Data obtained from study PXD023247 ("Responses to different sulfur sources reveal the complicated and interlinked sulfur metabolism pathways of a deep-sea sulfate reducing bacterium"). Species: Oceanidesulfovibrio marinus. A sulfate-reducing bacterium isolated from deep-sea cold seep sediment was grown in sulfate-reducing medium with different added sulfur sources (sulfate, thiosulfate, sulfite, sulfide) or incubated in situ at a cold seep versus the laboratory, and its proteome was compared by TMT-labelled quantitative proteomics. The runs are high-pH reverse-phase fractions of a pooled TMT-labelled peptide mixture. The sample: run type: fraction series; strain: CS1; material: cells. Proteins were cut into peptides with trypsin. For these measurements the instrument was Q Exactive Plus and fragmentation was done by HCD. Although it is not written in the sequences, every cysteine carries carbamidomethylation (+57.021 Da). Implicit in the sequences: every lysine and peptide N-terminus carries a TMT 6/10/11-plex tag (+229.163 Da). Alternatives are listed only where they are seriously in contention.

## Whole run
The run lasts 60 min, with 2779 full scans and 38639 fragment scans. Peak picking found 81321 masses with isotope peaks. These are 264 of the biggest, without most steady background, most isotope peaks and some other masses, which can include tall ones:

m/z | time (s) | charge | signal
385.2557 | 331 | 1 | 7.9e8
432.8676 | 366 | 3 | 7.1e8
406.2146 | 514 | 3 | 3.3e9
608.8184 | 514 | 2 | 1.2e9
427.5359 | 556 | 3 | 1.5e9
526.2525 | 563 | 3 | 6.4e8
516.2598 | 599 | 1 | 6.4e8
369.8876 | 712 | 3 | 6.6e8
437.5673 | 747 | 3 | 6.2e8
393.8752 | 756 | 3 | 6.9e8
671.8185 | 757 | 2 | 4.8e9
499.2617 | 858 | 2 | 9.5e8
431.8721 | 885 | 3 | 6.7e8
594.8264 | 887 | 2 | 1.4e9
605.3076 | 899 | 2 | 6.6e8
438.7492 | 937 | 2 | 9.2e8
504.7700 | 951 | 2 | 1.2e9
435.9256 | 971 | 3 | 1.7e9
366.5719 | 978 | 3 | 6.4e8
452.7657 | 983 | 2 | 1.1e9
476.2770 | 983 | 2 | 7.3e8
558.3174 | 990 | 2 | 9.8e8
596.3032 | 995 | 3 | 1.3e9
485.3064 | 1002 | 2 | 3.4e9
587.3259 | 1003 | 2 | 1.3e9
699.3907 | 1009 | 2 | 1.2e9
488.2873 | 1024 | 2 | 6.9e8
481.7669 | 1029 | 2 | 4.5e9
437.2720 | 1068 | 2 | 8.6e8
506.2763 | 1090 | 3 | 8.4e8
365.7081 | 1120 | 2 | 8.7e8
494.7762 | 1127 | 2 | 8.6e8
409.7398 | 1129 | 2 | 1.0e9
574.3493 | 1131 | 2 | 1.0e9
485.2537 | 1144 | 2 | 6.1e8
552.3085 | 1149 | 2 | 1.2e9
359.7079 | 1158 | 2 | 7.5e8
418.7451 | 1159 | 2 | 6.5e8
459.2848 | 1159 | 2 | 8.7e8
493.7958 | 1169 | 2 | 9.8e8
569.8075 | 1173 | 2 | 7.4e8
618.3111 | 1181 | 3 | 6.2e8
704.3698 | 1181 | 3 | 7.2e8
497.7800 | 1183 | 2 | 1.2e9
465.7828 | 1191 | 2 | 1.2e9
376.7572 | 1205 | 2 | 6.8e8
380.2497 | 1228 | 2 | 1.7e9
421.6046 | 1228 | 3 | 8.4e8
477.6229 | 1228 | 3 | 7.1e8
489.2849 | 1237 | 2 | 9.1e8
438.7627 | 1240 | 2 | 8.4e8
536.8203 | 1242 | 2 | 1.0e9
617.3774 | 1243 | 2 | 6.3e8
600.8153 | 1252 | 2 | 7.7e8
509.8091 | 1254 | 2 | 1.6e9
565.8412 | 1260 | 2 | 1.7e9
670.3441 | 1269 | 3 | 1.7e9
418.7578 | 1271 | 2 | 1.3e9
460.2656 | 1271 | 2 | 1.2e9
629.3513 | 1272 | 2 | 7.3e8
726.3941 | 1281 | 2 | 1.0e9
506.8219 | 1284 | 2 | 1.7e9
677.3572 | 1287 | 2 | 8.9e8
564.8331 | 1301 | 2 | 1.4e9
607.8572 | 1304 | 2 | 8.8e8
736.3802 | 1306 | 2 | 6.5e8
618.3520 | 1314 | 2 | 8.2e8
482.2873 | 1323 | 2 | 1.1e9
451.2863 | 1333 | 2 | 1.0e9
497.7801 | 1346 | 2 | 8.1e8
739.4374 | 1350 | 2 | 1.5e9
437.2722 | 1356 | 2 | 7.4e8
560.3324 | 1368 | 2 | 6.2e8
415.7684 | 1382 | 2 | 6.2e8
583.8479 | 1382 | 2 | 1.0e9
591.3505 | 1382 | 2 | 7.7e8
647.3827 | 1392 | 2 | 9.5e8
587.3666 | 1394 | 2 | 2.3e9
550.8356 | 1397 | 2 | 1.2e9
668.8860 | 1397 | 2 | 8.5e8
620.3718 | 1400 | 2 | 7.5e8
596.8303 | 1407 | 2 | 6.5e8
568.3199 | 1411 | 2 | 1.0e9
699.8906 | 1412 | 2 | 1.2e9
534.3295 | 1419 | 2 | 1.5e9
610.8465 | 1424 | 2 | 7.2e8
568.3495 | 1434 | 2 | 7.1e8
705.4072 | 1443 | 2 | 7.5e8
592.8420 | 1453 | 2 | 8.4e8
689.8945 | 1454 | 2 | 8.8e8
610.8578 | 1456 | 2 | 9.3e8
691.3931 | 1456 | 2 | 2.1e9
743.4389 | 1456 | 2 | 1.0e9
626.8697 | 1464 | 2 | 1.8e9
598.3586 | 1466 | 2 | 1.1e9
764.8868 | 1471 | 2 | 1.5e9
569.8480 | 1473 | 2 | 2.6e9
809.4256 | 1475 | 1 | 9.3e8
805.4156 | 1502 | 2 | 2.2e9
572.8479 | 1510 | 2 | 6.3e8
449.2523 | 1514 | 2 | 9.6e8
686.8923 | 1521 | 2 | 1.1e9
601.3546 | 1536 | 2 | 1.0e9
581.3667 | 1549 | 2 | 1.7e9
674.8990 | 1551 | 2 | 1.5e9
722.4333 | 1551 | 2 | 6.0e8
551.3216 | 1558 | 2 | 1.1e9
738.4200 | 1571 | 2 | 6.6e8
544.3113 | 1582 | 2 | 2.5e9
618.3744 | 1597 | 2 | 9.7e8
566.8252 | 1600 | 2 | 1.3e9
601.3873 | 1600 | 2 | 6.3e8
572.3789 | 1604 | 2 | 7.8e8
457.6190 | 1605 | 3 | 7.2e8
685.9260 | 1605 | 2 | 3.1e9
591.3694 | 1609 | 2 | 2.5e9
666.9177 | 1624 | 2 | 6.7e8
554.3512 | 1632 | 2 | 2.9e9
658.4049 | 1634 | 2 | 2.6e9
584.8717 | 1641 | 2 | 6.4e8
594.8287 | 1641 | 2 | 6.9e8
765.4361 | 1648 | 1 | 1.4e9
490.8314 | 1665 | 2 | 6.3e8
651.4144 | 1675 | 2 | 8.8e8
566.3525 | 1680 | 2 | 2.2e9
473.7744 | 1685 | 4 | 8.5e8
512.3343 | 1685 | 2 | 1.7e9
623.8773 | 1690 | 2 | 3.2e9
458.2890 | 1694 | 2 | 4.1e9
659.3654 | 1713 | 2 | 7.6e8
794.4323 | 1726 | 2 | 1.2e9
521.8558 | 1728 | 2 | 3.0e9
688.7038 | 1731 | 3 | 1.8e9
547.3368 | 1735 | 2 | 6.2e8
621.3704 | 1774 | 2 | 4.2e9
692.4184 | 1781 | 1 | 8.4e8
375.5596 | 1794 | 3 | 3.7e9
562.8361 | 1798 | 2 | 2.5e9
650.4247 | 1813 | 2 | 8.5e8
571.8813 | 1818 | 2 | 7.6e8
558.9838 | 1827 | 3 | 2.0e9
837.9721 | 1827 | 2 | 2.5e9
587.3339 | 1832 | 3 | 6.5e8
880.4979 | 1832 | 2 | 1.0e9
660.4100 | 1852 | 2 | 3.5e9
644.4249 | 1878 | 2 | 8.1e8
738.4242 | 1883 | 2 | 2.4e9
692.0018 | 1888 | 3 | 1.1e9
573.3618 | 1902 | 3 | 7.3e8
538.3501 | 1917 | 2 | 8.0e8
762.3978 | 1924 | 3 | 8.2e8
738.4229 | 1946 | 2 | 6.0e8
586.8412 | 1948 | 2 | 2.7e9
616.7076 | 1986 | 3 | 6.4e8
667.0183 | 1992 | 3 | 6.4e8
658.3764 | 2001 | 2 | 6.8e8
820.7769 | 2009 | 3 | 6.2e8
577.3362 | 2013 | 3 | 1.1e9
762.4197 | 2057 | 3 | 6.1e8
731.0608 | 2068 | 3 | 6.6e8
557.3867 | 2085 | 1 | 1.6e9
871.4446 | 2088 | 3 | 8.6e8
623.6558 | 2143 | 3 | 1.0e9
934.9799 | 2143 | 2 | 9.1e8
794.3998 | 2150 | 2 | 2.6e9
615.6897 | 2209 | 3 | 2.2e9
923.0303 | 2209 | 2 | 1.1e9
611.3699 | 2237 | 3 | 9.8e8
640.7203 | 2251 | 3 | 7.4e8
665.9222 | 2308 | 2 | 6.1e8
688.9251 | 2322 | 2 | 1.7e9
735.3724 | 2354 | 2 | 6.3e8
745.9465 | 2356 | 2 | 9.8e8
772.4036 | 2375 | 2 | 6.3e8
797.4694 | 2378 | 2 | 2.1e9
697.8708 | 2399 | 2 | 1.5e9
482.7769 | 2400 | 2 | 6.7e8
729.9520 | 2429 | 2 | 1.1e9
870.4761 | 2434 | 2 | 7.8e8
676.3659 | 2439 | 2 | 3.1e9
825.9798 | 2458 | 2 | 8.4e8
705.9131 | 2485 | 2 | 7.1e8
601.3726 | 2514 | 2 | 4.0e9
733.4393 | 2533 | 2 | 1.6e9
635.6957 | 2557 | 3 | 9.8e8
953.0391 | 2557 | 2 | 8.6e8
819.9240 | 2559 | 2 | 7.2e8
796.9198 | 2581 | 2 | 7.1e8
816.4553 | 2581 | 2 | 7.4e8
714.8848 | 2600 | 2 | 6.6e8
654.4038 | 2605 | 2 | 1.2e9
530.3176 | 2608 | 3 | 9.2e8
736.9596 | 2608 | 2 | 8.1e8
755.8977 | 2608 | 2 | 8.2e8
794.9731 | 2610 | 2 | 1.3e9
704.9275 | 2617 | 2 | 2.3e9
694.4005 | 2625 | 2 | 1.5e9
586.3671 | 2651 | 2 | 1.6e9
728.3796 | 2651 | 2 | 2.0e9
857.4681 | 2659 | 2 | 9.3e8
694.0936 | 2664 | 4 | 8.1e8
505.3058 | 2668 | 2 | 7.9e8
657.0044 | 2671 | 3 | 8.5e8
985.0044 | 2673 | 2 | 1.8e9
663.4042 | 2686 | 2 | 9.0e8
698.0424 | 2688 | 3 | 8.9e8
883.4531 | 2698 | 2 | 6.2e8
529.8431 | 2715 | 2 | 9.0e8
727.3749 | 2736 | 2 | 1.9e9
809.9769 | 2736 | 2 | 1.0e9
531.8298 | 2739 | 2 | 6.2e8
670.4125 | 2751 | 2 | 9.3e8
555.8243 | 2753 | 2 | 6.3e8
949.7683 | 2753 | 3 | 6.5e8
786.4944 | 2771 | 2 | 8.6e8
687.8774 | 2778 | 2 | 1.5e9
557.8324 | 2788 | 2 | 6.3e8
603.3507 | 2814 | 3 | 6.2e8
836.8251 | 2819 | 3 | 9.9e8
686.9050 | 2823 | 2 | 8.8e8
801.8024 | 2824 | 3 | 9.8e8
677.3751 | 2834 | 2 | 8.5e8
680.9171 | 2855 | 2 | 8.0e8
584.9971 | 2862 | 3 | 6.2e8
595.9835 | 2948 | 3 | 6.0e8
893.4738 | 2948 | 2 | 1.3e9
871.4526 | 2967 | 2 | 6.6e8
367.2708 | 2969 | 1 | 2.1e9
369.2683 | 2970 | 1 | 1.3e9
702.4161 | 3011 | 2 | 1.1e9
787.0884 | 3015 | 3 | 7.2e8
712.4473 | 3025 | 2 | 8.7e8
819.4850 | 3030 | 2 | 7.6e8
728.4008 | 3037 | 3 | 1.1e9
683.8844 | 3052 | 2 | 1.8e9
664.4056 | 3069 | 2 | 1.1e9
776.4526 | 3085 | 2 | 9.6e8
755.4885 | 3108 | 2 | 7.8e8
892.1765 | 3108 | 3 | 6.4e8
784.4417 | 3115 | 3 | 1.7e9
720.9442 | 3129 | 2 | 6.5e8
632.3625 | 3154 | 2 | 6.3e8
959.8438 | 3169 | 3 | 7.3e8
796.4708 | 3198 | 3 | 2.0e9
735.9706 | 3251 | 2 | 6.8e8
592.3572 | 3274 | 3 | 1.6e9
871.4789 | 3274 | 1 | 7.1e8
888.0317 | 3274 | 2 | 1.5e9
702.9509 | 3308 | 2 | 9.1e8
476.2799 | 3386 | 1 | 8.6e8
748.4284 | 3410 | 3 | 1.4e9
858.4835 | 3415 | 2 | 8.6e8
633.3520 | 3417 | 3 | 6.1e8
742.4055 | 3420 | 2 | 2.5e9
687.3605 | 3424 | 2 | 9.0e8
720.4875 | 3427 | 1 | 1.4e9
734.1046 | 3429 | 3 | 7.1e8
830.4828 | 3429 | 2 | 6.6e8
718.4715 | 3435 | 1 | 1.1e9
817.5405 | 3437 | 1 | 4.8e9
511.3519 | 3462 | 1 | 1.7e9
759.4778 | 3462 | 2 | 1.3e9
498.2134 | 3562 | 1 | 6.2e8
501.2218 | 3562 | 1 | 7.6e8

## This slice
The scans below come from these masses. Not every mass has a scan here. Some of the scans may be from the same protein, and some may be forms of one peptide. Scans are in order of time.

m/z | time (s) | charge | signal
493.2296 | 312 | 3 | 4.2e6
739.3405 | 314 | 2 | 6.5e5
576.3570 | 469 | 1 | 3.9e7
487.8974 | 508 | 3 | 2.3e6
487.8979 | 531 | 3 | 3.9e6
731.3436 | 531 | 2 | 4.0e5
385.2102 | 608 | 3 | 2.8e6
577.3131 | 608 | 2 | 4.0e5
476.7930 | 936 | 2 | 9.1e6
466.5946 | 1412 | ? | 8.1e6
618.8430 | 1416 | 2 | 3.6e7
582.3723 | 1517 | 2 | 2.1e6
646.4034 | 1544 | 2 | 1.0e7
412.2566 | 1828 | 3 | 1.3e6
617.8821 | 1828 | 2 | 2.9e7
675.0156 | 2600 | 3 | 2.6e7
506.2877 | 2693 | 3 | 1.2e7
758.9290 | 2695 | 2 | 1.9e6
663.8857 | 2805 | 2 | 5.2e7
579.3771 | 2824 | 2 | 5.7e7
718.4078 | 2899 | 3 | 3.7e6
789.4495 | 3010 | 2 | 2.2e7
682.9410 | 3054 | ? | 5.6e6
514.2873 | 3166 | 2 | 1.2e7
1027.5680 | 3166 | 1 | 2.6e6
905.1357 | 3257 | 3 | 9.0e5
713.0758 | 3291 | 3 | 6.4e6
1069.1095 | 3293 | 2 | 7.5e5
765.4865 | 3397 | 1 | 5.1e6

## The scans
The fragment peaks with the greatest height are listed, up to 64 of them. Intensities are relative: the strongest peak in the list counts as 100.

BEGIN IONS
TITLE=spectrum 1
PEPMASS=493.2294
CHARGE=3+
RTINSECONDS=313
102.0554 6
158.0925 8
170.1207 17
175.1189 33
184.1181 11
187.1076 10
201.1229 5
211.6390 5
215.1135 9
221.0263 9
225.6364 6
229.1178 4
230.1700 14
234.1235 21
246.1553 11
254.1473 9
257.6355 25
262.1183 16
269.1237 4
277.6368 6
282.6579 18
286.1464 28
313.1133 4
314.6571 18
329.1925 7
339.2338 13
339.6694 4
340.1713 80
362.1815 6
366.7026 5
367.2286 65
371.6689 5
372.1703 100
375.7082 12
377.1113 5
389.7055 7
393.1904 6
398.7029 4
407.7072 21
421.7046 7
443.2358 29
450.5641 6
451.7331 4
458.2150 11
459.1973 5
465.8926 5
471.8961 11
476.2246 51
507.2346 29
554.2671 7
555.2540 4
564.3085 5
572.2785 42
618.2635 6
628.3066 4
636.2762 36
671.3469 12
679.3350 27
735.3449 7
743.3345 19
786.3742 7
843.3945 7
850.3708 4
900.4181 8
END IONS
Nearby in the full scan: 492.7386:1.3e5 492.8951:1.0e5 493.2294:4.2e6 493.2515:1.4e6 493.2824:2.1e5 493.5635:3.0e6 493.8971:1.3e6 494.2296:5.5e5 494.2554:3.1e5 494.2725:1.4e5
Call: HM(+15.99)GGDVENM(+15.99)AR - 99%
Protein: Malto-oligosyltrehalose synthase (treY, A0ABX6NFD4)
Identified fragments:
* 175.1189 = y1
* 246.1553 = y2
* 393.1904 = y3
* 507.2346 = y4
* 636.2762 = y5
* 735.3449 = y6
* 850.3708 = y7
* 367.2286 = b1
* 184.1181 = b1 2+
* 257.6355 = b2 2+
* 286.1464 = b3 2+
* 628.3066 = b4
* 314.6571 = b4 2+
* 743.3345 = b5
* 372.1703 = b5 2+
* 421.7046 = b6 2+
* 158.0925 = y1-NH3
* 329.1925 = y3-CH4SO
* 443.2358 = y4-CH4SO
* 572.2785 = y5-CH4SO
* 618.2635 = y5-H2O
* 671.3469 = y6-CH4SO
* 786.3742 = y7-CH4SO
* 843.3945 = y8-CH4SO
* 900.4181 = y9-CH4SO
* 564.3085 = b4-CH4SO
* 679.3350 = b5-CH4SO
* 339.2338 = a1
* 471.8961 = precursor-CH4SO 3+
* 201.1229 = int. VE-CO
* 229.1178 = int. VE
* 377.1113 = int. M(+15.99)GGD
* 102.0554 = Imm-E
* 230.1700 = intact tag

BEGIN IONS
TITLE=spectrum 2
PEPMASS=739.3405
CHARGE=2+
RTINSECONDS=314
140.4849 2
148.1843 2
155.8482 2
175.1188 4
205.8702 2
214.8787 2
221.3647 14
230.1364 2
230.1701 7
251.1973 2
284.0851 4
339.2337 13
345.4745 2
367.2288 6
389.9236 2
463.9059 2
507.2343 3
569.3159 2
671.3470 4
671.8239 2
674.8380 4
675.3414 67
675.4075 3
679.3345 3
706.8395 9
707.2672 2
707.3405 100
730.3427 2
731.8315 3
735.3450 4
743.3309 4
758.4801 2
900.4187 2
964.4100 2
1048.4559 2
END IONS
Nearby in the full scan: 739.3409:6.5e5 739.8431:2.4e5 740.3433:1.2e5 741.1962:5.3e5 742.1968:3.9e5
Same neutral mass as scan 1, at another charge and at about the same time. Shared peaks include scan 1's b1, b5, y1, y4 and y6.
Call: HM(+15.99)GGDVENM(+15.99)AR - 90%
Protein: Malto-oligosyltrehalose synthase (treY, A0ABX6NFD4)
Identified fragments:
* 175.1188 = y1
* 507.2343 = y4
* 735.3450 = y6
* 964.4100 = y9
* 367.2288 = b1
* 743.3309 = b5
* 671.3470 = y6-CH4SO
* 900.4187 = y9-CH4SO
* 679.3345 = b5-CH4SO
* 339.2337 = a1
* 707.3405 = precursor-CH4SO 2+
* 230.1701 = intact tag

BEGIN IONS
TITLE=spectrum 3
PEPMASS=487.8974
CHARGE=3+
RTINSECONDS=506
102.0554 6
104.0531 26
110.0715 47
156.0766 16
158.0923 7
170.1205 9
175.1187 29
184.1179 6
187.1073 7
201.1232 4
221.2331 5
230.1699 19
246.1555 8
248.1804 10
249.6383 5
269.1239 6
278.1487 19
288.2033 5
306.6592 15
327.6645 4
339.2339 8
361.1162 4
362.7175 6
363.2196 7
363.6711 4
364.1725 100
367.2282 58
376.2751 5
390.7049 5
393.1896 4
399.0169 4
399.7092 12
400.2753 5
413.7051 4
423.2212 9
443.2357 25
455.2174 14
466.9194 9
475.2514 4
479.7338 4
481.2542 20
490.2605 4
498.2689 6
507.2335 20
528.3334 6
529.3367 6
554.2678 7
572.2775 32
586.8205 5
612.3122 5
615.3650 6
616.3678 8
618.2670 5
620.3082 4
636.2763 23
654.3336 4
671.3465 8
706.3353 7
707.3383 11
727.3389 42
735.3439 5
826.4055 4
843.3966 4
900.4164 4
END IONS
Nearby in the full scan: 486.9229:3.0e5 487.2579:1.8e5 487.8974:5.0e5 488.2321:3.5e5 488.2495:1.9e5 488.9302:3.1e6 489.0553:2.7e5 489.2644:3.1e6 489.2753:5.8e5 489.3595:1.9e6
Relative to scan 1, the neutral mass is about 16.00 Da lighter. Recurring here: scan 1's b1, b1 2+, y1, y2, y3, y4, y5 and y6. Moved by the same mass, divided by the ion's charge: that scan's b2 2+ to 249.6383, b3 2+ to 278.1487, b4 to 612.3122, b4 2+ to 306.6592, b5 to 727.3389.
Call: HMGGDVENM(+15.99)AR - 99%
Protein: Malto-oligosyltrehalose synthase (treY, A0ABX6NFD4)
Identified fragments:
* 175.1187 = y1
* 246.1555 = y2
* 393.1896 = y3
* 507.2335 = y4
* 636.2763 = y5
* 735.3439 = y6
* 367.2282 = b1
* 184.1179 = b1 2+
* 498.2689 = b2
* 249.6383 = b2 2+
* 278.1487 = b3 2+
* 612.3122 = b4
* 306.6592 = b4 2+
* 727.3389 = b5
* 364.1725 = b5 2+
* 826.4055 = b6
* 413.7051 = b6 2+
* 158.0923 = y1-NH3
* 443.2357 = y4-CH4SO
* 572.2775 = y5-CH4SO
* 618.2670 = y5-H2O
* 671.3465 = y6-CH4SO
* 900.4164 = y9-CH4SO
* 339.2339 = a1
* 361.1162 = int. MGGD
* 102.0554 = Imm-E
* 104.0531 = Imm-M
* 110.0715 = Imm-H
* 230.1699 = intact tag
Looks chimeric with: GLQSHSESVER (3+), giving b2 400.2753, y4 490.2605, b3 528.3334, b4 615.3650, y6 706.3353, y7 843.3966

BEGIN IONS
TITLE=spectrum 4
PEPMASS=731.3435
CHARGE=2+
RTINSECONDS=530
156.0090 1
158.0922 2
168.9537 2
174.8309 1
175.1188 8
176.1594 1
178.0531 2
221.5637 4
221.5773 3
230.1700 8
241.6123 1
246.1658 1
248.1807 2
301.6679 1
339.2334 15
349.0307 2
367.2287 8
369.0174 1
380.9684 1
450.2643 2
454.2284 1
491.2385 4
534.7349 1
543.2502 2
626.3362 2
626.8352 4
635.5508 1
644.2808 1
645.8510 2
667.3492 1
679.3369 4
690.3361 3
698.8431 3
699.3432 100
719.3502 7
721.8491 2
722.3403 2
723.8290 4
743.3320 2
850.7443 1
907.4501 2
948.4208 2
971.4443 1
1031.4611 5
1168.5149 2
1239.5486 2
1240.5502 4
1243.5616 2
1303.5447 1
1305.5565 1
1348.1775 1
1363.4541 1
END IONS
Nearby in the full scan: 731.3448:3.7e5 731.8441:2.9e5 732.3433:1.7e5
Compared with scan 1, this peptide measures about 15.99 Da lighter. Shared peaks include that scan's b1, b5 and y1. Moved by the same mass: scan 1's y4 to 491.2385, y6 to 719.3502.
Call: HM(+15.99)GGDVENMAR - 99%
Protein: Malto-oligosyltrehalose synthase (treY, A0ABX6NFD4)
Identified fragments:
* 175.1188 = y1
* 491.2385 = y4
* 719.3502 = y6
* 948.4208 = y9
* 367.2287 = b1
* 743.3320 = b5
* 971.4443 = b7
* 543.2502 = b8 2+
* 644.2808 = b10 2+
* 158.0922 = y1-NH3
* 1031.4611 = y10-CH4SO
* 450.2643 = b2-CH4SO
* 679.3369 = b5-CH4SO
* 907.4501 = b7-CH4SO
* 534.7349 = b8-NH3 2+
* 339.2334 = a1
* 699.3432 = precursor-CH4SO 2+
* 722.3403 = precursor-H2O 2+
* 230.1700 = intact tag

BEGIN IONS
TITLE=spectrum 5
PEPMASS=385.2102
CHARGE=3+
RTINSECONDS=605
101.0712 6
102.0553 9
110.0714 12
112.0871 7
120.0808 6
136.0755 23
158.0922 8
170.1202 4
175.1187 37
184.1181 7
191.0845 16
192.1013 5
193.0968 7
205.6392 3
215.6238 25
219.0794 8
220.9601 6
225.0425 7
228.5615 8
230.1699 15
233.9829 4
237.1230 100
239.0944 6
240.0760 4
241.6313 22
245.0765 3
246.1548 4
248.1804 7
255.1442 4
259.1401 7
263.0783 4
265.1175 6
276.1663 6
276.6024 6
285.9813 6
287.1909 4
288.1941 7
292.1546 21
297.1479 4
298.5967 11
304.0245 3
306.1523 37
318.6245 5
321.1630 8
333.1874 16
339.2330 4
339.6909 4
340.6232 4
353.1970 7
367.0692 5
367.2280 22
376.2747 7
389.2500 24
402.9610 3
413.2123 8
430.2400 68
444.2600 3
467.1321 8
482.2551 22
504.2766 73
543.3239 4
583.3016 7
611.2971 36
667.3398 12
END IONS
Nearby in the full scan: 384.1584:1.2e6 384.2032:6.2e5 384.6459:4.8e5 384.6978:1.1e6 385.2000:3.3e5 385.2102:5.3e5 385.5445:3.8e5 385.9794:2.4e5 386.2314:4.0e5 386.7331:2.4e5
Call: HDELPSAR - 99%
Protein: Histone deacetylase (E8L03_09980, A0ABX6NG29)
Identified fragments:
* 175.1187 = y1
* 246.1548 = y2
* 333.1874 = y3
* 430.2400 = y4
* 215.6238 = y4 2+
* 543.3239 = y5
* 367.2280 = b1
* 184.1181 = b1 2+
* 482.2551 = b2
* 241.6313 = b2 2+
* 611.2971 = b3
* 306.1523 = b3 2+
* 158.0922 = y1-NH3
* 413.2123 = y4-NH3
* 297.1479 = b3-H2O 2+
* 339.2330 = a1
* 583.3016 = a3
* 245.0765 = int. DE
* 102.0553 = Imm-E
* 110.0714 = Imm-H
* 112.0871 = Imm-R-NH3
* 230.1699 = intact tag

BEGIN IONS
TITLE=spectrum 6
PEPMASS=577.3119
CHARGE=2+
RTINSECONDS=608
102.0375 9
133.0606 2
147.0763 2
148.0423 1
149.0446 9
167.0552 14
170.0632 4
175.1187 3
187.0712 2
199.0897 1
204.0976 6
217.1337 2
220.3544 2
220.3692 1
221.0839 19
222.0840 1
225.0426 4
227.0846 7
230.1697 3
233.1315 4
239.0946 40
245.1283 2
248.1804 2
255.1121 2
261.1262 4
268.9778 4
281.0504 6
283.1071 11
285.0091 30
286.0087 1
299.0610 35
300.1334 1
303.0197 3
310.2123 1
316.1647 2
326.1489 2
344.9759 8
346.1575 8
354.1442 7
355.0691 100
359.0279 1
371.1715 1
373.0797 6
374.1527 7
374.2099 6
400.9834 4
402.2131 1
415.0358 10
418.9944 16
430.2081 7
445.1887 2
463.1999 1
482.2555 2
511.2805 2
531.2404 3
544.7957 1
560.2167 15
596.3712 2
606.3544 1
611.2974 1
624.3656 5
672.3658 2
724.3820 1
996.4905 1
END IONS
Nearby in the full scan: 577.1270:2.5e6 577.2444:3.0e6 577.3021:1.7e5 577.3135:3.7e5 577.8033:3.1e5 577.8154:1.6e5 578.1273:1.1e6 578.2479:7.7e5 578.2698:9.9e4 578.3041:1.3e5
Call: HDELPSAR - 40%; else something else - 60%
Protein: Histone deacetylase (E8L03_09980, A0ABX6NG29), if the peptide is right
Identified fragments:
* 175.1187 = y1
* 672.3658 = y6
* 482.2555 = b2
* 611.2974 = b3
* 724.3820 = b4
* 316.1647 = y3-NH3
* 402.2131 = b5-H2O 2+
* 230.1697 = intact tag

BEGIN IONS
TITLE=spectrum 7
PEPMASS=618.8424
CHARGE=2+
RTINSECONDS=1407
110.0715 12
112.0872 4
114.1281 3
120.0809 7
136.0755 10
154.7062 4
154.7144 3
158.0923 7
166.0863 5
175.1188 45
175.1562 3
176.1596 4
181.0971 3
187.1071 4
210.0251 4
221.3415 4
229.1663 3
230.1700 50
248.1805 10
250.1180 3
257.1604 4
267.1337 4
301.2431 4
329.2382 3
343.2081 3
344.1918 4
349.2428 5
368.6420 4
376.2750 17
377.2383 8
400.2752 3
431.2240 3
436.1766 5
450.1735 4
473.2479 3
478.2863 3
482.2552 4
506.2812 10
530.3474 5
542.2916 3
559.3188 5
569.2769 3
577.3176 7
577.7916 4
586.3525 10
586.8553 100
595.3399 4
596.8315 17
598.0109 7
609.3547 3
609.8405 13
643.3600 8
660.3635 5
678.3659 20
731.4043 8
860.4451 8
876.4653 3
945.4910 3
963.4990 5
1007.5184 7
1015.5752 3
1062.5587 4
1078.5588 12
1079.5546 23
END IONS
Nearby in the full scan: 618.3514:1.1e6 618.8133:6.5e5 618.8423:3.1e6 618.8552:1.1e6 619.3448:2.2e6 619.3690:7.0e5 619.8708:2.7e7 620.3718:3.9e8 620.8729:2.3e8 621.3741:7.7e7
Call: FEATPTSVR - 99%
Protein: Malto-oligosyltrehalose synthase (treY, A0ABX6NFD4)
Identified fragments:
* 175.1188 = y1
* 559.3188 = y5
* 660.3635 = y6
* 731.4043 = y7
* 860.4451 = y8
* 377.2383 = b1
* 506.2812 = b2
* 577.3176 = b3
* 678.3659 = b4
* 876.4653 = b6
* 963.4990 = b7
* 1062.5587 = b8
* 158.0923 = y1-NH3
* 257.1604 = y2-NH3
* 343.2081 = y3-H2O
* 344.1918 = y3-NH3
* 542.2916 = y5-NH3
* 945.4910 = b7-H2O
* 349.2428 = a1
* 478.2863 = a2
* 609.8405 = precursor-H2O 2+
* 112.0872 = Imm-R-NH3
* 120.0809 = Imm-F
* 230.1700 = intact tag

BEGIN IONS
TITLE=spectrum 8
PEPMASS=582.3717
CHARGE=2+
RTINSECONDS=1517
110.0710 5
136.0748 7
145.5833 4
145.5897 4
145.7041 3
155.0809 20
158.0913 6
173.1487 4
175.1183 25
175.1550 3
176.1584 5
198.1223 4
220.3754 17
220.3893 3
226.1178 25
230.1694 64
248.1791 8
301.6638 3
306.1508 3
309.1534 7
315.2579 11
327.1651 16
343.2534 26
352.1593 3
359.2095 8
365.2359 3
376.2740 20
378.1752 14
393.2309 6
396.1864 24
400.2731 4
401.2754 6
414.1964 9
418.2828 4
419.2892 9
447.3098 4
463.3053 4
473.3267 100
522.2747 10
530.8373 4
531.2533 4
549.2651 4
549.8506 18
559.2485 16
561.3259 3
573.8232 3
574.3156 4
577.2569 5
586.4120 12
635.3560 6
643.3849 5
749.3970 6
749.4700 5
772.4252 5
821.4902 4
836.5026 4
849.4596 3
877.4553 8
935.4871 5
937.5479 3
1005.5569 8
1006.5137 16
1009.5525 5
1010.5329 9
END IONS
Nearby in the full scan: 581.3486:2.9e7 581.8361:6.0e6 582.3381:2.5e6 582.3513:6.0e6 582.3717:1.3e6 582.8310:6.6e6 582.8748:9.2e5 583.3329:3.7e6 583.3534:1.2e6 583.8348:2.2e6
Call: no confident match

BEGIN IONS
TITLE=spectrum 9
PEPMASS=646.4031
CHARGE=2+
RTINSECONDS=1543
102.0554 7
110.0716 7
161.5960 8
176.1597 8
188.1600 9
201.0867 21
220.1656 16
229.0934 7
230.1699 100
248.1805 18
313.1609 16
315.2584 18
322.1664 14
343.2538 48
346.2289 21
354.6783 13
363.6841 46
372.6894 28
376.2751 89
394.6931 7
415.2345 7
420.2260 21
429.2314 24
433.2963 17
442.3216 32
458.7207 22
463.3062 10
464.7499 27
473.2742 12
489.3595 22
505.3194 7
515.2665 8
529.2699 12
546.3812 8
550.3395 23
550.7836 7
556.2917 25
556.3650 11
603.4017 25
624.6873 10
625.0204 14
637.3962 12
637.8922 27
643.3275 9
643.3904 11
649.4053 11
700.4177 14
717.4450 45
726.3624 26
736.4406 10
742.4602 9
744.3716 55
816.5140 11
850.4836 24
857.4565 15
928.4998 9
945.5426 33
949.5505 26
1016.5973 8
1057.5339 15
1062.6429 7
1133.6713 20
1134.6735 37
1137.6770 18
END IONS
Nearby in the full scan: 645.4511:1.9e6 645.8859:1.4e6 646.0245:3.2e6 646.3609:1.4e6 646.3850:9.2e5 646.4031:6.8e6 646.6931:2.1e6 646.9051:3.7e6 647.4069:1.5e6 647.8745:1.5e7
Call: LVNSVSSK - 99%
Protein: Malto-oligosyltrehalose synthase (treY, A0ABX6NFD4)
Identified fragments:
* 376.2751 = y1
* 463.3062 = y2
* 550.3395 = y3
* 649.4053 = y4
* 736.4406 = y5
* 850.4836 = y6
* 949.5505 = y7
* 343.2538 = b1
* 442.3216 = b2
* 556.3650 = b3
* 643.3904 = b4
* 742.4602 = b5
* 315.2584 = a1
* 637.3962 = precursor-H2O 2+
* 637.8922 = precursor-NH3 2+
* 230.1699 = intact tag

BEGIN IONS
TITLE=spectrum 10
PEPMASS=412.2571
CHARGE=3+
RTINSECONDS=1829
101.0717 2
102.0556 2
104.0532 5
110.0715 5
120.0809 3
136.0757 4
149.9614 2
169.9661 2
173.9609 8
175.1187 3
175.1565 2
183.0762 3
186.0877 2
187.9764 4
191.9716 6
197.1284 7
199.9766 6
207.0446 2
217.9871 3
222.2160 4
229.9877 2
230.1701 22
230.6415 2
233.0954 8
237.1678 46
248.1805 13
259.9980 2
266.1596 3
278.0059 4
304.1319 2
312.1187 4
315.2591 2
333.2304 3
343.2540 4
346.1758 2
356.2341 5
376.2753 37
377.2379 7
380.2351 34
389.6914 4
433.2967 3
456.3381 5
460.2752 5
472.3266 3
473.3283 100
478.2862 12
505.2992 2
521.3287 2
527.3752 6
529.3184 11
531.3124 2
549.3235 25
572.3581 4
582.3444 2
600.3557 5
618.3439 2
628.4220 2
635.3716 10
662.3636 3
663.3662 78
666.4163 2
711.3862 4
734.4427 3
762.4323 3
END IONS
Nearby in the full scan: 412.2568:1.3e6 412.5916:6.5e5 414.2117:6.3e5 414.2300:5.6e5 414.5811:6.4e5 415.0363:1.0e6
Call: FTANVPK - 98%
Protein: Malto-oligosyltrehalose synthase (treY, A0ABX6NFD4)
Identified fragments:
* 376.2753 = y1
* 473.3283 = y2
* 237.1678 = y2 2+
* 377.2379 = b1
* 478.2862 = b2
* 549.3235 = b3
* 663.3662 = b4
* 762.4323 = b5
* 460.2752 = b2-H2O
* 531.3124 = b3-H2O
* 521.3287 = a3
* 635.3716 = a4
* 734.4427 = a5
* 186.0877 = int. AN
* 197.1284 = int. VP
* 120.0809 = Imm-F
* 230.1701 = intact tag

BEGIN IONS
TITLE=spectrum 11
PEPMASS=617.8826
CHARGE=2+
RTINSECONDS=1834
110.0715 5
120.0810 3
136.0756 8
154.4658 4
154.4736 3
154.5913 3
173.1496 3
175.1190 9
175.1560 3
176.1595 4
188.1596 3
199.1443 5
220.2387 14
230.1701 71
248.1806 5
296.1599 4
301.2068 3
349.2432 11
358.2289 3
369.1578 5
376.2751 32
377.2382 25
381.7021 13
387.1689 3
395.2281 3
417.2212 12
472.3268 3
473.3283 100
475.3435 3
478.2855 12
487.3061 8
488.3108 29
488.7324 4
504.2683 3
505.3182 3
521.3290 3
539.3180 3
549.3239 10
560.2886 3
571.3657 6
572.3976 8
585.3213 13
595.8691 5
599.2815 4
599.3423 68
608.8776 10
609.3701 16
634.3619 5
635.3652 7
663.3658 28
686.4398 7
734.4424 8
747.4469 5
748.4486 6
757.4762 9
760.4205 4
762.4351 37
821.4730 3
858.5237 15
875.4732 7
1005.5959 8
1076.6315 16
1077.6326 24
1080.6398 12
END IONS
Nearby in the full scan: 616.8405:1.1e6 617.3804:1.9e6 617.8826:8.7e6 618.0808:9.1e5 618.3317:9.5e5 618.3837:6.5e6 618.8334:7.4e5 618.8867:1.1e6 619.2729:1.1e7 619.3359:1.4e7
The same neutral mass as scan 10, in a different charge state and at about the same time. The peaks in common include scan 10's b1, b2, b3, b4, b5, y1 and y2.
Call: FTANVPK - 99%
Protein: Malto-oligosyltrehalose synthase (treY, A0ABX6NFD4)
Identified fragments:
* 376.2751 = y1
* 473.3283 = y2
* 572.3976 = y3
* 686.4398 = y4
* 757.4762 = y5
* 858.5237 = y6
* 377.2382 = b1
* 478.2855 = b2
* 549.3239 = b3
* 663.3658 = b4
* 762.4351 = b5
* 349.2432 = a1
* 521.3290 = a3
* 734.4424 = a5
* 608.8776 = precursor-H2O 2+
* 609.3701 = precursor-NH3 2+
* 120.0810 = Imm-F
* 230.1701 = intact tag

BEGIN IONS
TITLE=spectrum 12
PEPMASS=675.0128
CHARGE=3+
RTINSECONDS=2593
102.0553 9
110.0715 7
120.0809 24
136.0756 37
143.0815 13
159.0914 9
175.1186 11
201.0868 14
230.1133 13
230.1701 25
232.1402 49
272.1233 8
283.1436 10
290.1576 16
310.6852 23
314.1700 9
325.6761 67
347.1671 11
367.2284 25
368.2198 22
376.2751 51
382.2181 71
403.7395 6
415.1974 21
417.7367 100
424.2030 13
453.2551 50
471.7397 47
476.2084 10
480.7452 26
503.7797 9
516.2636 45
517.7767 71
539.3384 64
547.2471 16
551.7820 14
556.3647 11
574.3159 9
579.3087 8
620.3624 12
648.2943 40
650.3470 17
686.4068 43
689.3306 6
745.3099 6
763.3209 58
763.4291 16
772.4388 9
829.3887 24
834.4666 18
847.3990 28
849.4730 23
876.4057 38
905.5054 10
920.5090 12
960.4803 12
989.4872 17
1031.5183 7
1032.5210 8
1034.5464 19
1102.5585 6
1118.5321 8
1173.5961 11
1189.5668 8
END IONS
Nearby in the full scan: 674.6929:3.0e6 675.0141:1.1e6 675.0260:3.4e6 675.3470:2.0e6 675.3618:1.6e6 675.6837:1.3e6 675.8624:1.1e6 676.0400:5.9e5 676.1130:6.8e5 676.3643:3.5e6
Call: HPDALAAELLDTAEDGR - 99%
Protein: Malto-oligosyltrehalose synthase (treY, A0ABX6NFD4)
Identified fragments:
* 175.1186 = y1
* 232.1402 = y2
* 347.1671 = y3
* 476.2084 = y4
* 547.2471 = y5
* 648.2943 = y6
* 763.3209 = y7
* 876.4057 = y8
* 989.4872 = y9
* 1118.5321 = y10
* 1189.5668 = y11
* 367.2284 = b1
* 579.3087 = b3
* 290.1576 = b3 2+
* 650.3470 = b4
* 325.6761 = b4 2+
* 763.4291 = b5
* 382.2181 = b5 2+
* 834.4666 = b6
* 417.7367 = b6 2+
* 905.5054 = b7
* 453.2551 = b7 2+
* 1034.5464 = b8
* 517.7767 = b8 2+
* 574.3159 = b9 2+
* 745.3099 = y7-H2O
* 143.0815 = int. AA
* 201.0868 = int. AE
* 272.1233 = int. AAE
* 314.1700 = int. AEL
* 102.0553 = Imm-E
* 110.0715 = Imm-H
* 230.1701 = intact tag

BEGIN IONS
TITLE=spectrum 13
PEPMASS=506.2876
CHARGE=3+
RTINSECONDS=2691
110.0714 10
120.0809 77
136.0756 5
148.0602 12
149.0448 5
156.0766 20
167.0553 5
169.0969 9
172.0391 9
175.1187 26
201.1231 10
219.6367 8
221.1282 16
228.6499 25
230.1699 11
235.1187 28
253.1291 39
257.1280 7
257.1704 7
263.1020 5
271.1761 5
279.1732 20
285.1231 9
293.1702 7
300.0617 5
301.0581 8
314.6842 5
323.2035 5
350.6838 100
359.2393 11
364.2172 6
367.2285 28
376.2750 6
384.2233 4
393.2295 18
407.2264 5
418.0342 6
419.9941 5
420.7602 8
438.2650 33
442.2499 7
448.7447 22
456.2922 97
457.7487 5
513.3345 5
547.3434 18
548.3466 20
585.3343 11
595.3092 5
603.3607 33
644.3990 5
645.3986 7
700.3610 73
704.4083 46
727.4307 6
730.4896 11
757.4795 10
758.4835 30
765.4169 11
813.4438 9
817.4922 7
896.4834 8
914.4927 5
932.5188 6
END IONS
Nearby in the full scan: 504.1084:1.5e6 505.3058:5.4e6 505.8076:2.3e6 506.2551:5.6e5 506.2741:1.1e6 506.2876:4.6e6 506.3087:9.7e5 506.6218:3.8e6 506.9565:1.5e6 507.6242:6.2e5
Call: HAFDITFPALR - 99%
Protein: Malto-oligosyltrehalose synthase (treY, A0ABX6NFD4)
Identified fragments:
* 175.1187 = y1
* 359.2393 = y3
* 456.2922 = y4
* 228.6499 = y4 2+
* 603.3607 = y5
* 704.4083 = y6
* 817.4922 = y7
* 932.5188 = y8
* 367.2285 = b1
* 438.2650 = b2
* 219.6367 = b2 2+
* 585.3343 = b3
* 293.1702 = b3 2+
* 700.3610 = b4
* 350.6838 = b4 2+
* 813.4438 = b5
* 407.2264 = b5 2+
* 914.4927 = b6
* 457.7487 = b6 2+
* 271.1761 = y2-NH3
* 896.4834 = b6-H2O
* 448.7447 = b6-H2O 2+
* 169.0969 = int. PA
* 263.1020 = int. FD
* 110.0714 = Imm-H
* 120.0809 = Imm-F
* 230.1699 = intact tag

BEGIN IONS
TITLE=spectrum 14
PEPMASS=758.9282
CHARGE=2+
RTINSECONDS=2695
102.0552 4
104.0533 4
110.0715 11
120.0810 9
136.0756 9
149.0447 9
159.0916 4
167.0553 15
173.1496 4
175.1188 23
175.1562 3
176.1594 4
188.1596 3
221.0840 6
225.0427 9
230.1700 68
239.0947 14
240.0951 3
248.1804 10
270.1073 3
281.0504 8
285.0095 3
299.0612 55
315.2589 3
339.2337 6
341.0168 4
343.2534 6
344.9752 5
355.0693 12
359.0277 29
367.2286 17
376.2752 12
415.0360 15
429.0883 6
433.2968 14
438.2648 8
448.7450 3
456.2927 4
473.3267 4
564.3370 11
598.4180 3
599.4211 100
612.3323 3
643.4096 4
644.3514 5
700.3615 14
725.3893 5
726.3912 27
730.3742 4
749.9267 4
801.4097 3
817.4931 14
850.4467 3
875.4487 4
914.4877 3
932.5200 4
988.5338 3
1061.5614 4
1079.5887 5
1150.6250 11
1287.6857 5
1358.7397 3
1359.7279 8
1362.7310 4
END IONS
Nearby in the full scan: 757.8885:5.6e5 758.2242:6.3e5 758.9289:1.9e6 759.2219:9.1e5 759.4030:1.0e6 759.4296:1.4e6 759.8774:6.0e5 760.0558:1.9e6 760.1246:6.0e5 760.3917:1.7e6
The same neutral mass as scan 13, at another charge and at about the same time. The peaks in common include that scan's b1, b2, b4, b6, y1, y4, y7 and y8.
Call: HAFDITFPALR - 99%
Protein: Malto-oligosyltrehalose synthase (treY, A0ABX6NFD4)
Identified fragments:
* 175.1188 = y1
* 456.2927 = y4
* 817.4931 = y7
* 932.5200 = y8
* 1079.5887 = y9
* 1150.6250 = y10
* 367.2286 = b1
* 438.2648 = b2
* 700.3615 = b4
* 914.4877 = b6
* 1061.5614 = b7
* 448.7450 = b6-H2O 2+
* 339.2337 = a1
* 749.9267 = precursor-H2O 2+
* 110.0715 = Imm-H
* 120.0810 = Imm-F
* 230.1700 = intact tag

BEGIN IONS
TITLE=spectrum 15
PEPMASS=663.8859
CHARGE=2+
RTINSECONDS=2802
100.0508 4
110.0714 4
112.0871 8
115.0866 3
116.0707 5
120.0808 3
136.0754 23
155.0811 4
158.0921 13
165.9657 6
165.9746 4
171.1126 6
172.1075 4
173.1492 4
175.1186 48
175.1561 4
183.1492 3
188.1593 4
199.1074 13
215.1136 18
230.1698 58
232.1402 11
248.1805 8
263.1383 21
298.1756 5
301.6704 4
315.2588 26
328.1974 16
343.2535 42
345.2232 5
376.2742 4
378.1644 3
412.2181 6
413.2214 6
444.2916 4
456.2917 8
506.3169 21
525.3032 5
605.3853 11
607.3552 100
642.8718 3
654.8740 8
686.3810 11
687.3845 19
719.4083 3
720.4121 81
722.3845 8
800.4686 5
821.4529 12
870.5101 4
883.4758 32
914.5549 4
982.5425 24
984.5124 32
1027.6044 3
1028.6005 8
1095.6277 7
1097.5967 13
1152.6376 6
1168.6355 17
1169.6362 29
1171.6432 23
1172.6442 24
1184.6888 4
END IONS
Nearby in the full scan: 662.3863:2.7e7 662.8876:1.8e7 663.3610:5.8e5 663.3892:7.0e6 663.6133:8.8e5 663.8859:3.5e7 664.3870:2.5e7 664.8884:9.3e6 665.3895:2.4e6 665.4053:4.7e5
Call: LYVDYVLGR - 99%
Protein: GAK system ATP-grasp enzyme (DQK91_12535, A0A6P1ZIP2)
Identified fragments:
* 175.1186 = y1
* 232.1402 = y2
* 345.2232 = y3
* 444.2916 = y4
* 607.3552 = y5
* 722.3845 = y6
* 821.4529 = y7
* 984.5124 = y8
* 343.2535 = b1
* 506.3169 = b2
* 605.3853 = b3
* 720.4121 = b4
* 883.4758 = b5
* 982.5425 = b6
* 1095.6277 = b7
* 158.0921 = y1-NH3
* 215.1136 = y2-NH3
* 328.1974 = y3-NH3
* 315.2588 = a1
* 654.8740 = precursor-H2O 2+
* 171.1126 = int. LG
* 263.1383 = int. YV
* 378.1644 = int. YVD
* 112.0871 = Imm-R-NH3
* 136.0754 = Imm-Y
* 230.1698 = intact tag

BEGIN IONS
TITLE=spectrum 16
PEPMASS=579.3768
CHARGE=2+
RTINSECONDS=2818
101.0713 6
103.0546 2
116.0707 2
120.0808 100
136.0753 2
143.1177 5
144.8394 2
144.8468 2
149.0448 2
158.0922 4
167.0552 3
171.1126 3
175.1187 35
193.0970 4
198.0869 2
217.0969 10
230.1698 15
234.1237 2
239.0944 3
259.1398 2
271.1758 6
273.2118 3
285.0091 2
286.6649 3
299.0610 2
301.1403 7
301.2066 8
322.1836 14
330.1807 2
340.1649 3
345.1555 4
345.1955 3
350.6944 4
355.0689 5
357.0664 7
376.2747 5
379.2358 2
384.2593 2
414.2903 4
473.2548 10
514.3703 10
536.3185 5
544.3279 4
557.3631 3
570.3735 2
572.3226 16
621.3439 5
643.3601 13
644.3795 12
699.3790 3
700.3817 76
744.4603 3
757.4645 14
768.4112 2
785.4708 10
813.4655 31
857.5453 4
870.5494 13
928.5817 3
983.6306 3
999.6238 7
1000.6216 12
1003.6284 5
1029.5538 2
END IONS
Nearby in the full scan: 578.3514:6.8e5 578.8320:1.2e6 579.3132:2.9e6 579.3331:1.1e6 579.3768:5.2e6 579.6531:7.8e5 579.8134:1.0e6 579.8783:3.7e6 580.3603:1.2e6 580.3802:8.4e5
Call: AITELLIR - 99%
Protein: Malto-oligosyltrehalose synthase (treY, A0ABX6NFD4)
Identified fragments:
* 175.1187 = y1
* 514.3703 = y4
* 744.4603 = y6
* 857.5453 = y7
* 301.2066 = b1
* 414.2903 = b2
* 644.3795 = b4
* 757.4645 = b5
* 870.5494 = b6
* 983.6306 = b7
* 158.0922 = y1-NH3
* 271.1758 = y2-NH3
* 384.2593 = y3-NH3
* 273.2118 = a1
* 570.3735 = precursor-H2O 2+
* 230.1698 = intact tag

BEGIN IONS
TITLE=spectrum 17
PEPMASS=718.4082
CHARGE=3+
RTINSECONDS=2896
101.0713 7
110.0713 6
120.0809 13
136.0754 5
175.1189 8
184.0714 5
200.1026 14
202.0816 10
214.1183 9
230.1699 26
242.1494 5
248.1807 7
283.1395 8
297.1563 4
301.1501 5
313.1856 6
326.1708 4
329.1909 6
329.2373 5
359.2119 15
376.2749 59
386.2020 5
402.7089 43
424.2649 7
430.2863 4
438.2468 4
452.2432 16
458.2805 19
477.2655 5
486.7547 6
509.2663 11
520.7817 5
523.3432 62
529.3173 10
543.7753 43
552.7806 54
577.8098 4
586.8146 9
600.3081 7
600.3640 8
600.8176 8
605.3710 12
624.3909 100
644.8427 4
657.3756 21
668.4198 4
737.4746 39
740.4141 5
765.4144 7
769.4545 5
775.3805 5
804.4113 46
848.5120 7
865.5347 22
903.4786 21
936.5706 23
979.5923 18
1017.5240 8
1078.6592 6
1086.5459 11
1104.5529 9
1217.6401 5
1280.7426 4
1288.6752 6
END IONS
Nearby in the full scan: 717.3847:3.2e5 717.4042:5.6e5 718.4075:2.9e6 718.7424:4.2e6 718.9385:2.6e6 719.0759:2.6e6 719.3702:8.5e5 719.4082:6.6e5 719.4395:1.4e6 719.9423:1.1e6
Call: VAEAGM(+15.99)VNSLAQLTFK - 98%
Protein: Malto-oligosyltrehalose synthase (treY, A0ABX6NFD4)
Identified fragments:
* 376.2749 = y1
* 523.3432 = y2
* 624.3909 = y3
* 737.4746 = y4
* 865.5347 = y5
* 936.5706 = y6
* 329.2373 = b1
* 529.3173 = b3
* 657.3756 = b5
* 804.4113 = b6
* 903.4786 = b7
* 1017.5240 = b8
* 1104.5529 = b9
* 1217.6401 = b10
* 1288.6752 = b11
* 848.5120 = y5-NH3
* 424.2649 = y5-H2O 2+
* 740.4141 = b6-CH4SO
* 1086.5459 = b9-H2O
* 184.0714 = int. NS-H2O
* 200.1026 = int. AQ
* 202.0816 = int. NS
* 214.1183 = int. VN
* 242.1494 = int. QL
* 283.1395 = int. VNS-H2O
* 301.1501 = int. VNS
* 313.1856 = int. LAQ
* 386.2020 = int. NSLA
* 101.0713 = Imm-Q
* 120.0809 = Imm-F
* 230.1699 = intact tag

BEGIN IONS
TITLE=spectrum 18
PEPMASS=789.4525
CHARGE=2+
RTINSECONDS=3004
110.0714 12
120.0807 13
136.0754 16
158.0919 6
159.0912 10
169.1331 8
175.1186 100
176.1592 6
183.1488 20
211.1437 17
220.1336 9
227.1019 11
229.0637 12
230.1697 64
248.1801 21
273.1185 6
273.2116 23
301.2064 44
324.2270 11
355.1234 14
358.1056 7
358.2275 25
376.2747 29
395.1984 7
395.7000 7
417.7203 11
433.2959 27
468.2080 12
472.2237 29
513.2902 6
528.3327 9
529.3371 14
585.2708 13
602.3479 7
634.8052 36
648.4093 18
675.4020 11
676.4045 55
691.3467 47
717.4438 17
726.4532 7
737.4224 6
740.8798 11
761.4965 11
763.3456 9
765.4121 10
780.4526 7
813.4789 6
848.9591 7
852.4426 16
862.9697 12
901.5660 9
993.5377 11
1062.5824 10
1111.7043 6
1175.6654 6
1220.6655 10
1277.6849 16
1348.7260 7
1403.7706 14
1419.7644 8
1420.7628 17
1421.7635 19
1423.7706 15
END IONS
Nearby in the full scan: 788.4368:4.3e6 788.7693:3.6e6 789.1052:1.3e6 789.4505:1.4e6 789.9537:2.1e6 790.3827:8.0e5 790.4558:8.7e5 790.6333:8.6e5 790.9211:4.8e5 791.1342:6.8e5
Call: AGPFYSPLLLDR - 99%
Protein: GAK system ATP-grasp enzyme (DQK91_12535, A0A6P1ZIP2)
Identified fragments:
* 175.1186 = y1
* 726.4532 = y6
* 813.4789 = y7
* 1220.6655 = y10
* 1277.6849 = y11
* 301.2064 = b1
* 358.2275 = b2
* 602.3479 = b4
* 765.4121 = b5
* 852.4426 = b6
* 1062.5824 = b8
* 1175.6654 = b9
* 1403.7706 = b11
* 158.0919 = y1-NH3
* 273.1185 = y2-NH3
* 273.2116 = a1
* 324.2270 = int. PLL
* 120.0807 = Imm-F
* 136.0754 = Imm-Y
* 230.1697 = intact tag

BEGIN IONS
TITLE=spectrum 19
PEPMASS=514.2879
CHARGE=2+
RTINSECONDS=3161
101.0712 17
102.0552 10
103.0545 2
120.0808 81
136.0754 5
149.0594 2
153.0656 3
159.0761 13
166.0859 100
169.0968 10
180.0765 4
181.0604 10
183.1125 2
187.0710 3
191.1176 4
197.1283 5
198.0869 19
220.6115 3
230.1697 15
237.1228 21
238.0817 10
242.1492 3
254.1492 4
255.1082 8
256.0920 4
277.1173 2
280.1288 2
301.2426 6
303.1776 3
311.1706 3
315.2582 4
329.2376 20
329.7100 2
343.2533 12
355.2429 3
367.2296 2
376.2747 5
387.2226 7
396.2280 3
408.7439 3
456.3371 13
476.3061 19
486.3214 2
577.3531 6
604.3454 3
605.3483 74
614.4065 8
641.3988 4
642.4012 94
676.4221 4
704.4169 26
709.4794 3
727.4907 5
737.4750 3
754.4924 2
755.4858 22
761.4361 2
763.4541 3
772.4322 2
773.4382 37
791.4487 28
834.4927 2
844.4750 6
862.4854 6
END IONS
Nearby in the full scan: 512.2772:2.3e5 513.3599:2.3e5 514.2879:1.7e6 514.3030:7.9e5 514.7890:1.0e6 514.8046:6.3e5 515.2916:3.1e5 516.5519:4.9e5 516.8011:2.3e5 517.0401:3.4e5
Call: VFEVSAF - 99%
Protein: GAK system ATP-grasp enzyme (DQK91_12535, A0A6P1ZIP2)
Identified fragments:
* 166.0859 = y1
* 237.1228 = y2
* 329.2376 = b1
* 476.3061 = b2
* 605.3483 = b3
* 704.4169 = b4
* 791.4487 = b5
* 862.4854 = b6
* 773.4382 = b5-H2O
* 844.4750 = b6-H2O
* 301.2426 = a1
* 577.3531 = a3
* 676.4221 = a4
* 763.4541 = a5
* 834.4927 = a6
* 159.0761 = int. SA
* 277.1173 = int. FE
* 102.0552 = Imm-E
* 120.0808 = Imm-F
* 230.1697 = intact tag

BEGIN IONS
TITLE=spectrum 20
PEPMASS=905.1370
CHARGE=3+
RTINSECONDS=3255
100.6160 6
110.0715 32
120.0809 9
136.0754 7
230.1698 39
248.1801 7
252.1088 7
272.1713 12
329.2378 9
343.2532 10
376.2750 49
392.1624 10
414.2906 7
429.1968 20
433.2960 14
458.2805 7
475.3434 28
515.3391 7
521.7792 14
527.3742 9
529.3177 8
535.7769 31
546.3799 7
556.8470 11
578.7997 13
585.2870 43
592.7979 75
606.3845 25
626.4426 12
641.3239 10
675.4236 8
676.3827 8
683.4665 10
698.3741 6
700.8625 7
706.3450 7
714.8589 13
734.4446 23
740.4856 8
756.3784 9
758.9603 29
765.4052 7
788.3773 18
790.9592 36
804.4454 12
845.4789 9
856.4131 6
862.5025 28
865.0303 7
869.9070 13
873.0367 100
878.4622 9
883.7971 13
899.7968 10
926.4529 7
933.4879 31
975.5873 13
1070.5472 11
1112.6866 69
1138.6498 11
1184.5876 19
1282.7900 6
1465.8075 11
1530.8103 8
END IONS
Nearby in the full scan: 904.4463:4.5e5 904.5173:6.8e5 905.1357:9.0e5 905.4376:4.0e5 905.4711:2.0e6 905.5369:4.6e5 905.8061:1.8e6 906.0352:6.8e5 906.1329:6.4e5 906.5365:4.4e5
Call: VEAFQEHNPFM(+15.99)YLQQMVK - 99%
Protein: GAK system ATP-grasp enzyme (DQK91_12535, A0A6P1ZIP2)
Identified fragments:
* 376.2750 = y1
* 475.3434 = y2
* 606.3845 = y3
* 734.4446 = y4
* 862.5025 = y5
* 975.5873 = y6
* 1138.6498 = y7
* 765.4052 = y10 2+
* 329.2378 = b1
* 458.2805 = b2
* 529.3177 = b3
* 676.3827 = b4
* 804.4454 = b5
* 933.4879 = b6
* 1070.5472 = b7
* 535.7769 = b7 2+
* 1184.5876 = b8
* 592.7979 = b8 2+
* 641.3239 = b9 2+
* 714.8589 = b10 2+
* 788.3773 = b11 2+
* 869.9070 = b12 2+
* 926.4529 = b13 2+
* 845.4789 = y5-NH3
* 1465.8075 = y10-CH4SO
* 706.3450 = b10-NH3 2+
* 883.7971 = precursor-CH4SO 3+
* 252.1088 = int. HN
* 392.1624 = int. PFM(+15.99)
* 110.0715 = Imm-H
* 120.0809 = Imm-F
* 136.0754 = Imm-Y
* 230.1698 = intact tag

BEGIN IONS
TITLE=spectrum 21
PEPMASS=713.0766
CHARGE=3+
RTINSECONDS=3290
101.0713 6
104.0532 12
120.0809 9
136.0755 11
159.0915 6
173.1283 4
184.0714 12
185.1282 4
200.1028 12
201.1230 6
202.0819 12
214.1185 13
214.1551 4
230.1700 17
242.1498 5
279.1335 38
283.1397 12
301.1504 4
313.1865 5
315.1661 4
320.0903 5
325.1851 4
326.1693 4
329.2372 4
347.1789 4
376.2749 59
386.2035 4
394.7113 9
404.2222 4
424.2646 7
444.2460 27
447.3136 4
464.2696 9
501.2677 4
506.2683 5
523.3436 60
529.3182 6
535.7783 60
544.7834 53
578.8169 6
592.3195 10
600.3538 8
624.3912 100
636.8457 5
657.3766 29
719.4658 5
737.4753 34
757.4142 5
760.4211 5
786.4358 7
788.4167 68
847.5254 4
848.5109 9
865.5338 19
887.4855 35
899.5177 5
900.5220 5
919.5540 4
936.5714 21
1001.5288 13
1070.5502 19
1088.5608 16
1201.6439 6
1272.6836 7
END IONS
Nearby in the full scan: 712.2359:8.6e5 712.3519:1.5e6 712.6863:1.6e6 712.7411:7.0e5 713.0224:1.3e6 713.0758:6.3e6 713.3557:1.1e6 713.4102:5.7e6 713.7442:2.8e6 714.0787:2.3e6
Compared with scan 17, the neutral mass is about 15.99 Da lighter. Shared peaks include scan 17's b3, b5, y1, y2, y3, y4, y5 and y6. Moved by the same mass: that scan's b6 to 788.4167, b7 to 887.4855, b8 to 1001.5288, b9 to 1088.5608, b10 to 1201.6439.
Call: VAEAGMVNSLAQLTFK - 99%
Protein: Malto-oligosyltrehalose synthase (treY, A0ABX6NFD4)
Identified fragments:
* 376.2749 = y1
* 523.3436 = y2
* 624.3912 = y3
* 737.4753 = y4
* 865.5338 = y5
* 936.5714 = y6
* 329.2372 = b1
* 529.3182 = b3
* 600.3538 = b4
* 657.3766 = b5
* 788.4167 = b6
* 887.4855 = b7
* 1001.5288 = b8
* 1088.5608 = b9
* 1201.6439 = b10
* 1272.6836 = b11
* 719.4658 = y4-H2O
* 847.5254 = y5-H2O
* 848.5109 = y5-NH3
* 424.2646 = y5-H2O 2+
* 760.4211 = y12-H2O 2+
* 1070.5502 = b9-H2O
* 173.1283 = int. SL-CO
* 184.0714 = int. NS-H2O
* 185.1282 = int. LA
* 200.1028 = int. AQ
* 201.1230 = int. SL
* 202.0819 = int. NS
* 214.1185 = int. VN
* 214.1551 = int. QL-CO
* 242.1498 = int. QL
* 283.1397 = int. VNS-H2O
* 301.1504 = int. VNS
* 313.1865 = int. LAQ
* 315.1661 = int. NSL
* 386.2035 = int. NSLA
* 101.0713 = Imm-Q
* 104.0532 = Imm-M
* 120.0809 = Imm-F
* 230.1700 = intact tag

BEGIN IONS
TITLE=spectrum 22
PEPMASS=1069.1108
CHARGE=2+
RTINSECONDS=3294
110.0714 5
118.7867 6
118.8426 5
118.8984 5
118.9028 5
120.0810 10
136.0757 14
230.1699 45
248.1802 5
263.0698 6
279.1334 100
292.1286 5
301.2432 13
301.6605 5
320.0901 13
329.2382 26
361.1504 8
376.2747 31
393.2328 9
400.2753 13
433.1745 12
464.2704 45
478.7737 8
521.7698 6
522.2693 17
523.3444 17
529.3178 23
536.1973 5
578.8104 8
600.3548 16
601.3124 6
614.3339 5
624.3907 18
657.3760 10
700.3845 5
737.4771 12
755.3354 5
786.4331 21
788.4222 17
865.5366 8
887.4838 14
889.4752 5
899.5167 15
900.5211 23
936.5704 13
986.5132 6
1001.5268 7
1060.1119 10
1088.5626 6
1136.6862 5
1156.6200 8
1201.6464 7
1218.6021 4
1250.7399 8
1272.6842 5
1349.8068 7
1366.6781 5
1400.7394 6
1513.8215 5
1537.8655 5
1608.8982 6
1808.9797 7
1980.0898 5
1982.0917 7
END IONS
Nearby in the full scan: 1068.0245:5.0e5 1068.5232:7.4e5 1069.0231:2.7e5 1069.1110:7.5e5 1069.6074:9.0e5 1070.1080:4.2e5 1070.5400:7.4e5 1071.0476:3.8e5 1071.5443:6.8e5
The same neutral mass as scan 21, at another charge and at about the same time. Shared peaks include that scan's b10, b11, y1, y2, y3, y4, y5 and y6.
Call: VAEAGMVNSLAQLTFK - 99%
Protein: Malto-oligosyltrehalose synthase (treY, A0ABX6NFD4)
Identified fragments:
* 376.2747 = y1
* 523.3444 = y2
* 624.3907 = y3
* 737.4771 = y4
* 865.5366 = y5
* 936.5704 = y6
* 1136.6862 = y8
* 1250.7399 = y9
* 1349.8068 = y10
* 1537.8655 = y12
* 1608.8982 = y13
* 1808.9797 = y15
* 329.2382 = b1
* 400.2753 = b2
* 529.3178 = b3
* 600.3548 = b4
* 657.3760 = b5
* 788.4222 = b6
* 887.4838 = b7
* 1001.5268 = b8
* 1088.5626 = b9
* 1201.6464 = b10
* 1272.6842 = b11
* 1400.7394 = b12
* 1513.8215 = b13
* 301.2432 = a1
* 1060.1119 = precursor-H2O 2+
* 120.0810 = Imm-F
* 230.1699 = intact tag

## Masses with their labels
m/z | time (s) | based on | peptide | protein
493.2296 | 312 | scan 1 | HM(+15.99)GGDVENM(+15.99)AR | treY
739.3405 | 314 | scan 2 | HM(+15.99)GGDVENM(+15.99)AR | treY
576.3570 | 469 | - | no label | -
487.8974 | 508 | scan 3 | HMGGDVENM(+15.99)AR | treY
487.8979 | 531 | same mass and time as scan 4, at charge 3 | HM(+15.99)GGDVENMAR | treY
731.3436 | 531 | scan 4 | HM(+15.99)GGDVENMAR | treY
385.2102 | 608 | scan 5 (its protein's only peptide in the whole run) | HDELPSAR | Histone deacetylase (A0ABX6NG29) (rests on one peptide)
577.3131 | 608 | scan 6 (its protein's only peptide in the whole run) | HDELPSAR (only a guess) | Histone deacetylase (A0ABX6NG29), if the peptide is right (rests on one peptide)
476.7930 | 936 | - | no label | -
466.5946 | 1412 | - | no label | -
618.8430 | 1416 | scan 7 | FEATPTSVR | treY
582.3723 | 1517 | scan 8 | no label | -
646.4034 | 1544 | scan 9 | LVNSVSSK | treY
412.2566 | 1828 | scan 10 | FTANVPK | treY
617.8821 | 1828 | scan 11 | FTANVPK | treY
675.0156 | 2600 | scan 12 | HPDALAAELLDTAEDGR | treY
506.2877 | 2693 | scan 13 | HAFDITFPALR | treY
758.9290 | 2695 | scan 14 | HAFDITFPALR | treY
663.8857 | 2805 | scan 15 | LYVDYVLGR | GAK system ATP-grasp enzyme (A0A6P1ZIP2)
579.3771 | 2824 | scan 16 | AITELLIR | treY
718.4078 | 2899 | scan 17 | VAEAGM(+15.99)VNSLAQLTFK | treY
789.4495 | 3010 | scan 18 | AGPFYSPLLLDR | GAK system ATP-grasp enzyme (A0A6P1ZIP2)
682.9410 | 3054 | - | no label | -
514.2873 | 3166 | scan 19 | VFEVSAF | GAK system ATP-grasp enzyme (A0A6P1ZIP2)
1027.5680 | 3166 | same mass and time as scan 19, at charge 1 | VFEVSAF | GAK system ATP-grasp enzyme (A0A6P1ZIP2)
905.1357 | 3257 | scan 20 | VEAFQEHNPFM(+15.99)YLQQMVK | GAK system ATP-grasp enzyme (A0A6P1ZIP2)
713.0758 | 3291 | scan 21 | VAEAGMVNSLAQLTFK | treY
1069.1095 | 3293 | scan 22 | VAEAGMVNSLAQLTFK | treY
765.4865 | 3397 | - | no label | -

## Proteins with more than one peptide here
- Scans 1, 2, 3, 4, 7, 9, 10, 11, 12, 13, 14, 16, 17, 21 and 22: 8 peptides of Malto-oligosyltrehalose synthase (treY, A0ABX6NFD4). These scans cover residues 430-448, 451-461, 463-470, 735-750, 798-814, 871-877 and 911-919 of its 934 residues.
- Scans 15, 18, 19 and 20: 4 peptides of GAK system ATP-grasp enzyme (DQK91_12535, A0A6P1ZIP2). These scans cover residues 64-75, 165-182, 258-264 and 281-289 of its 292 residues.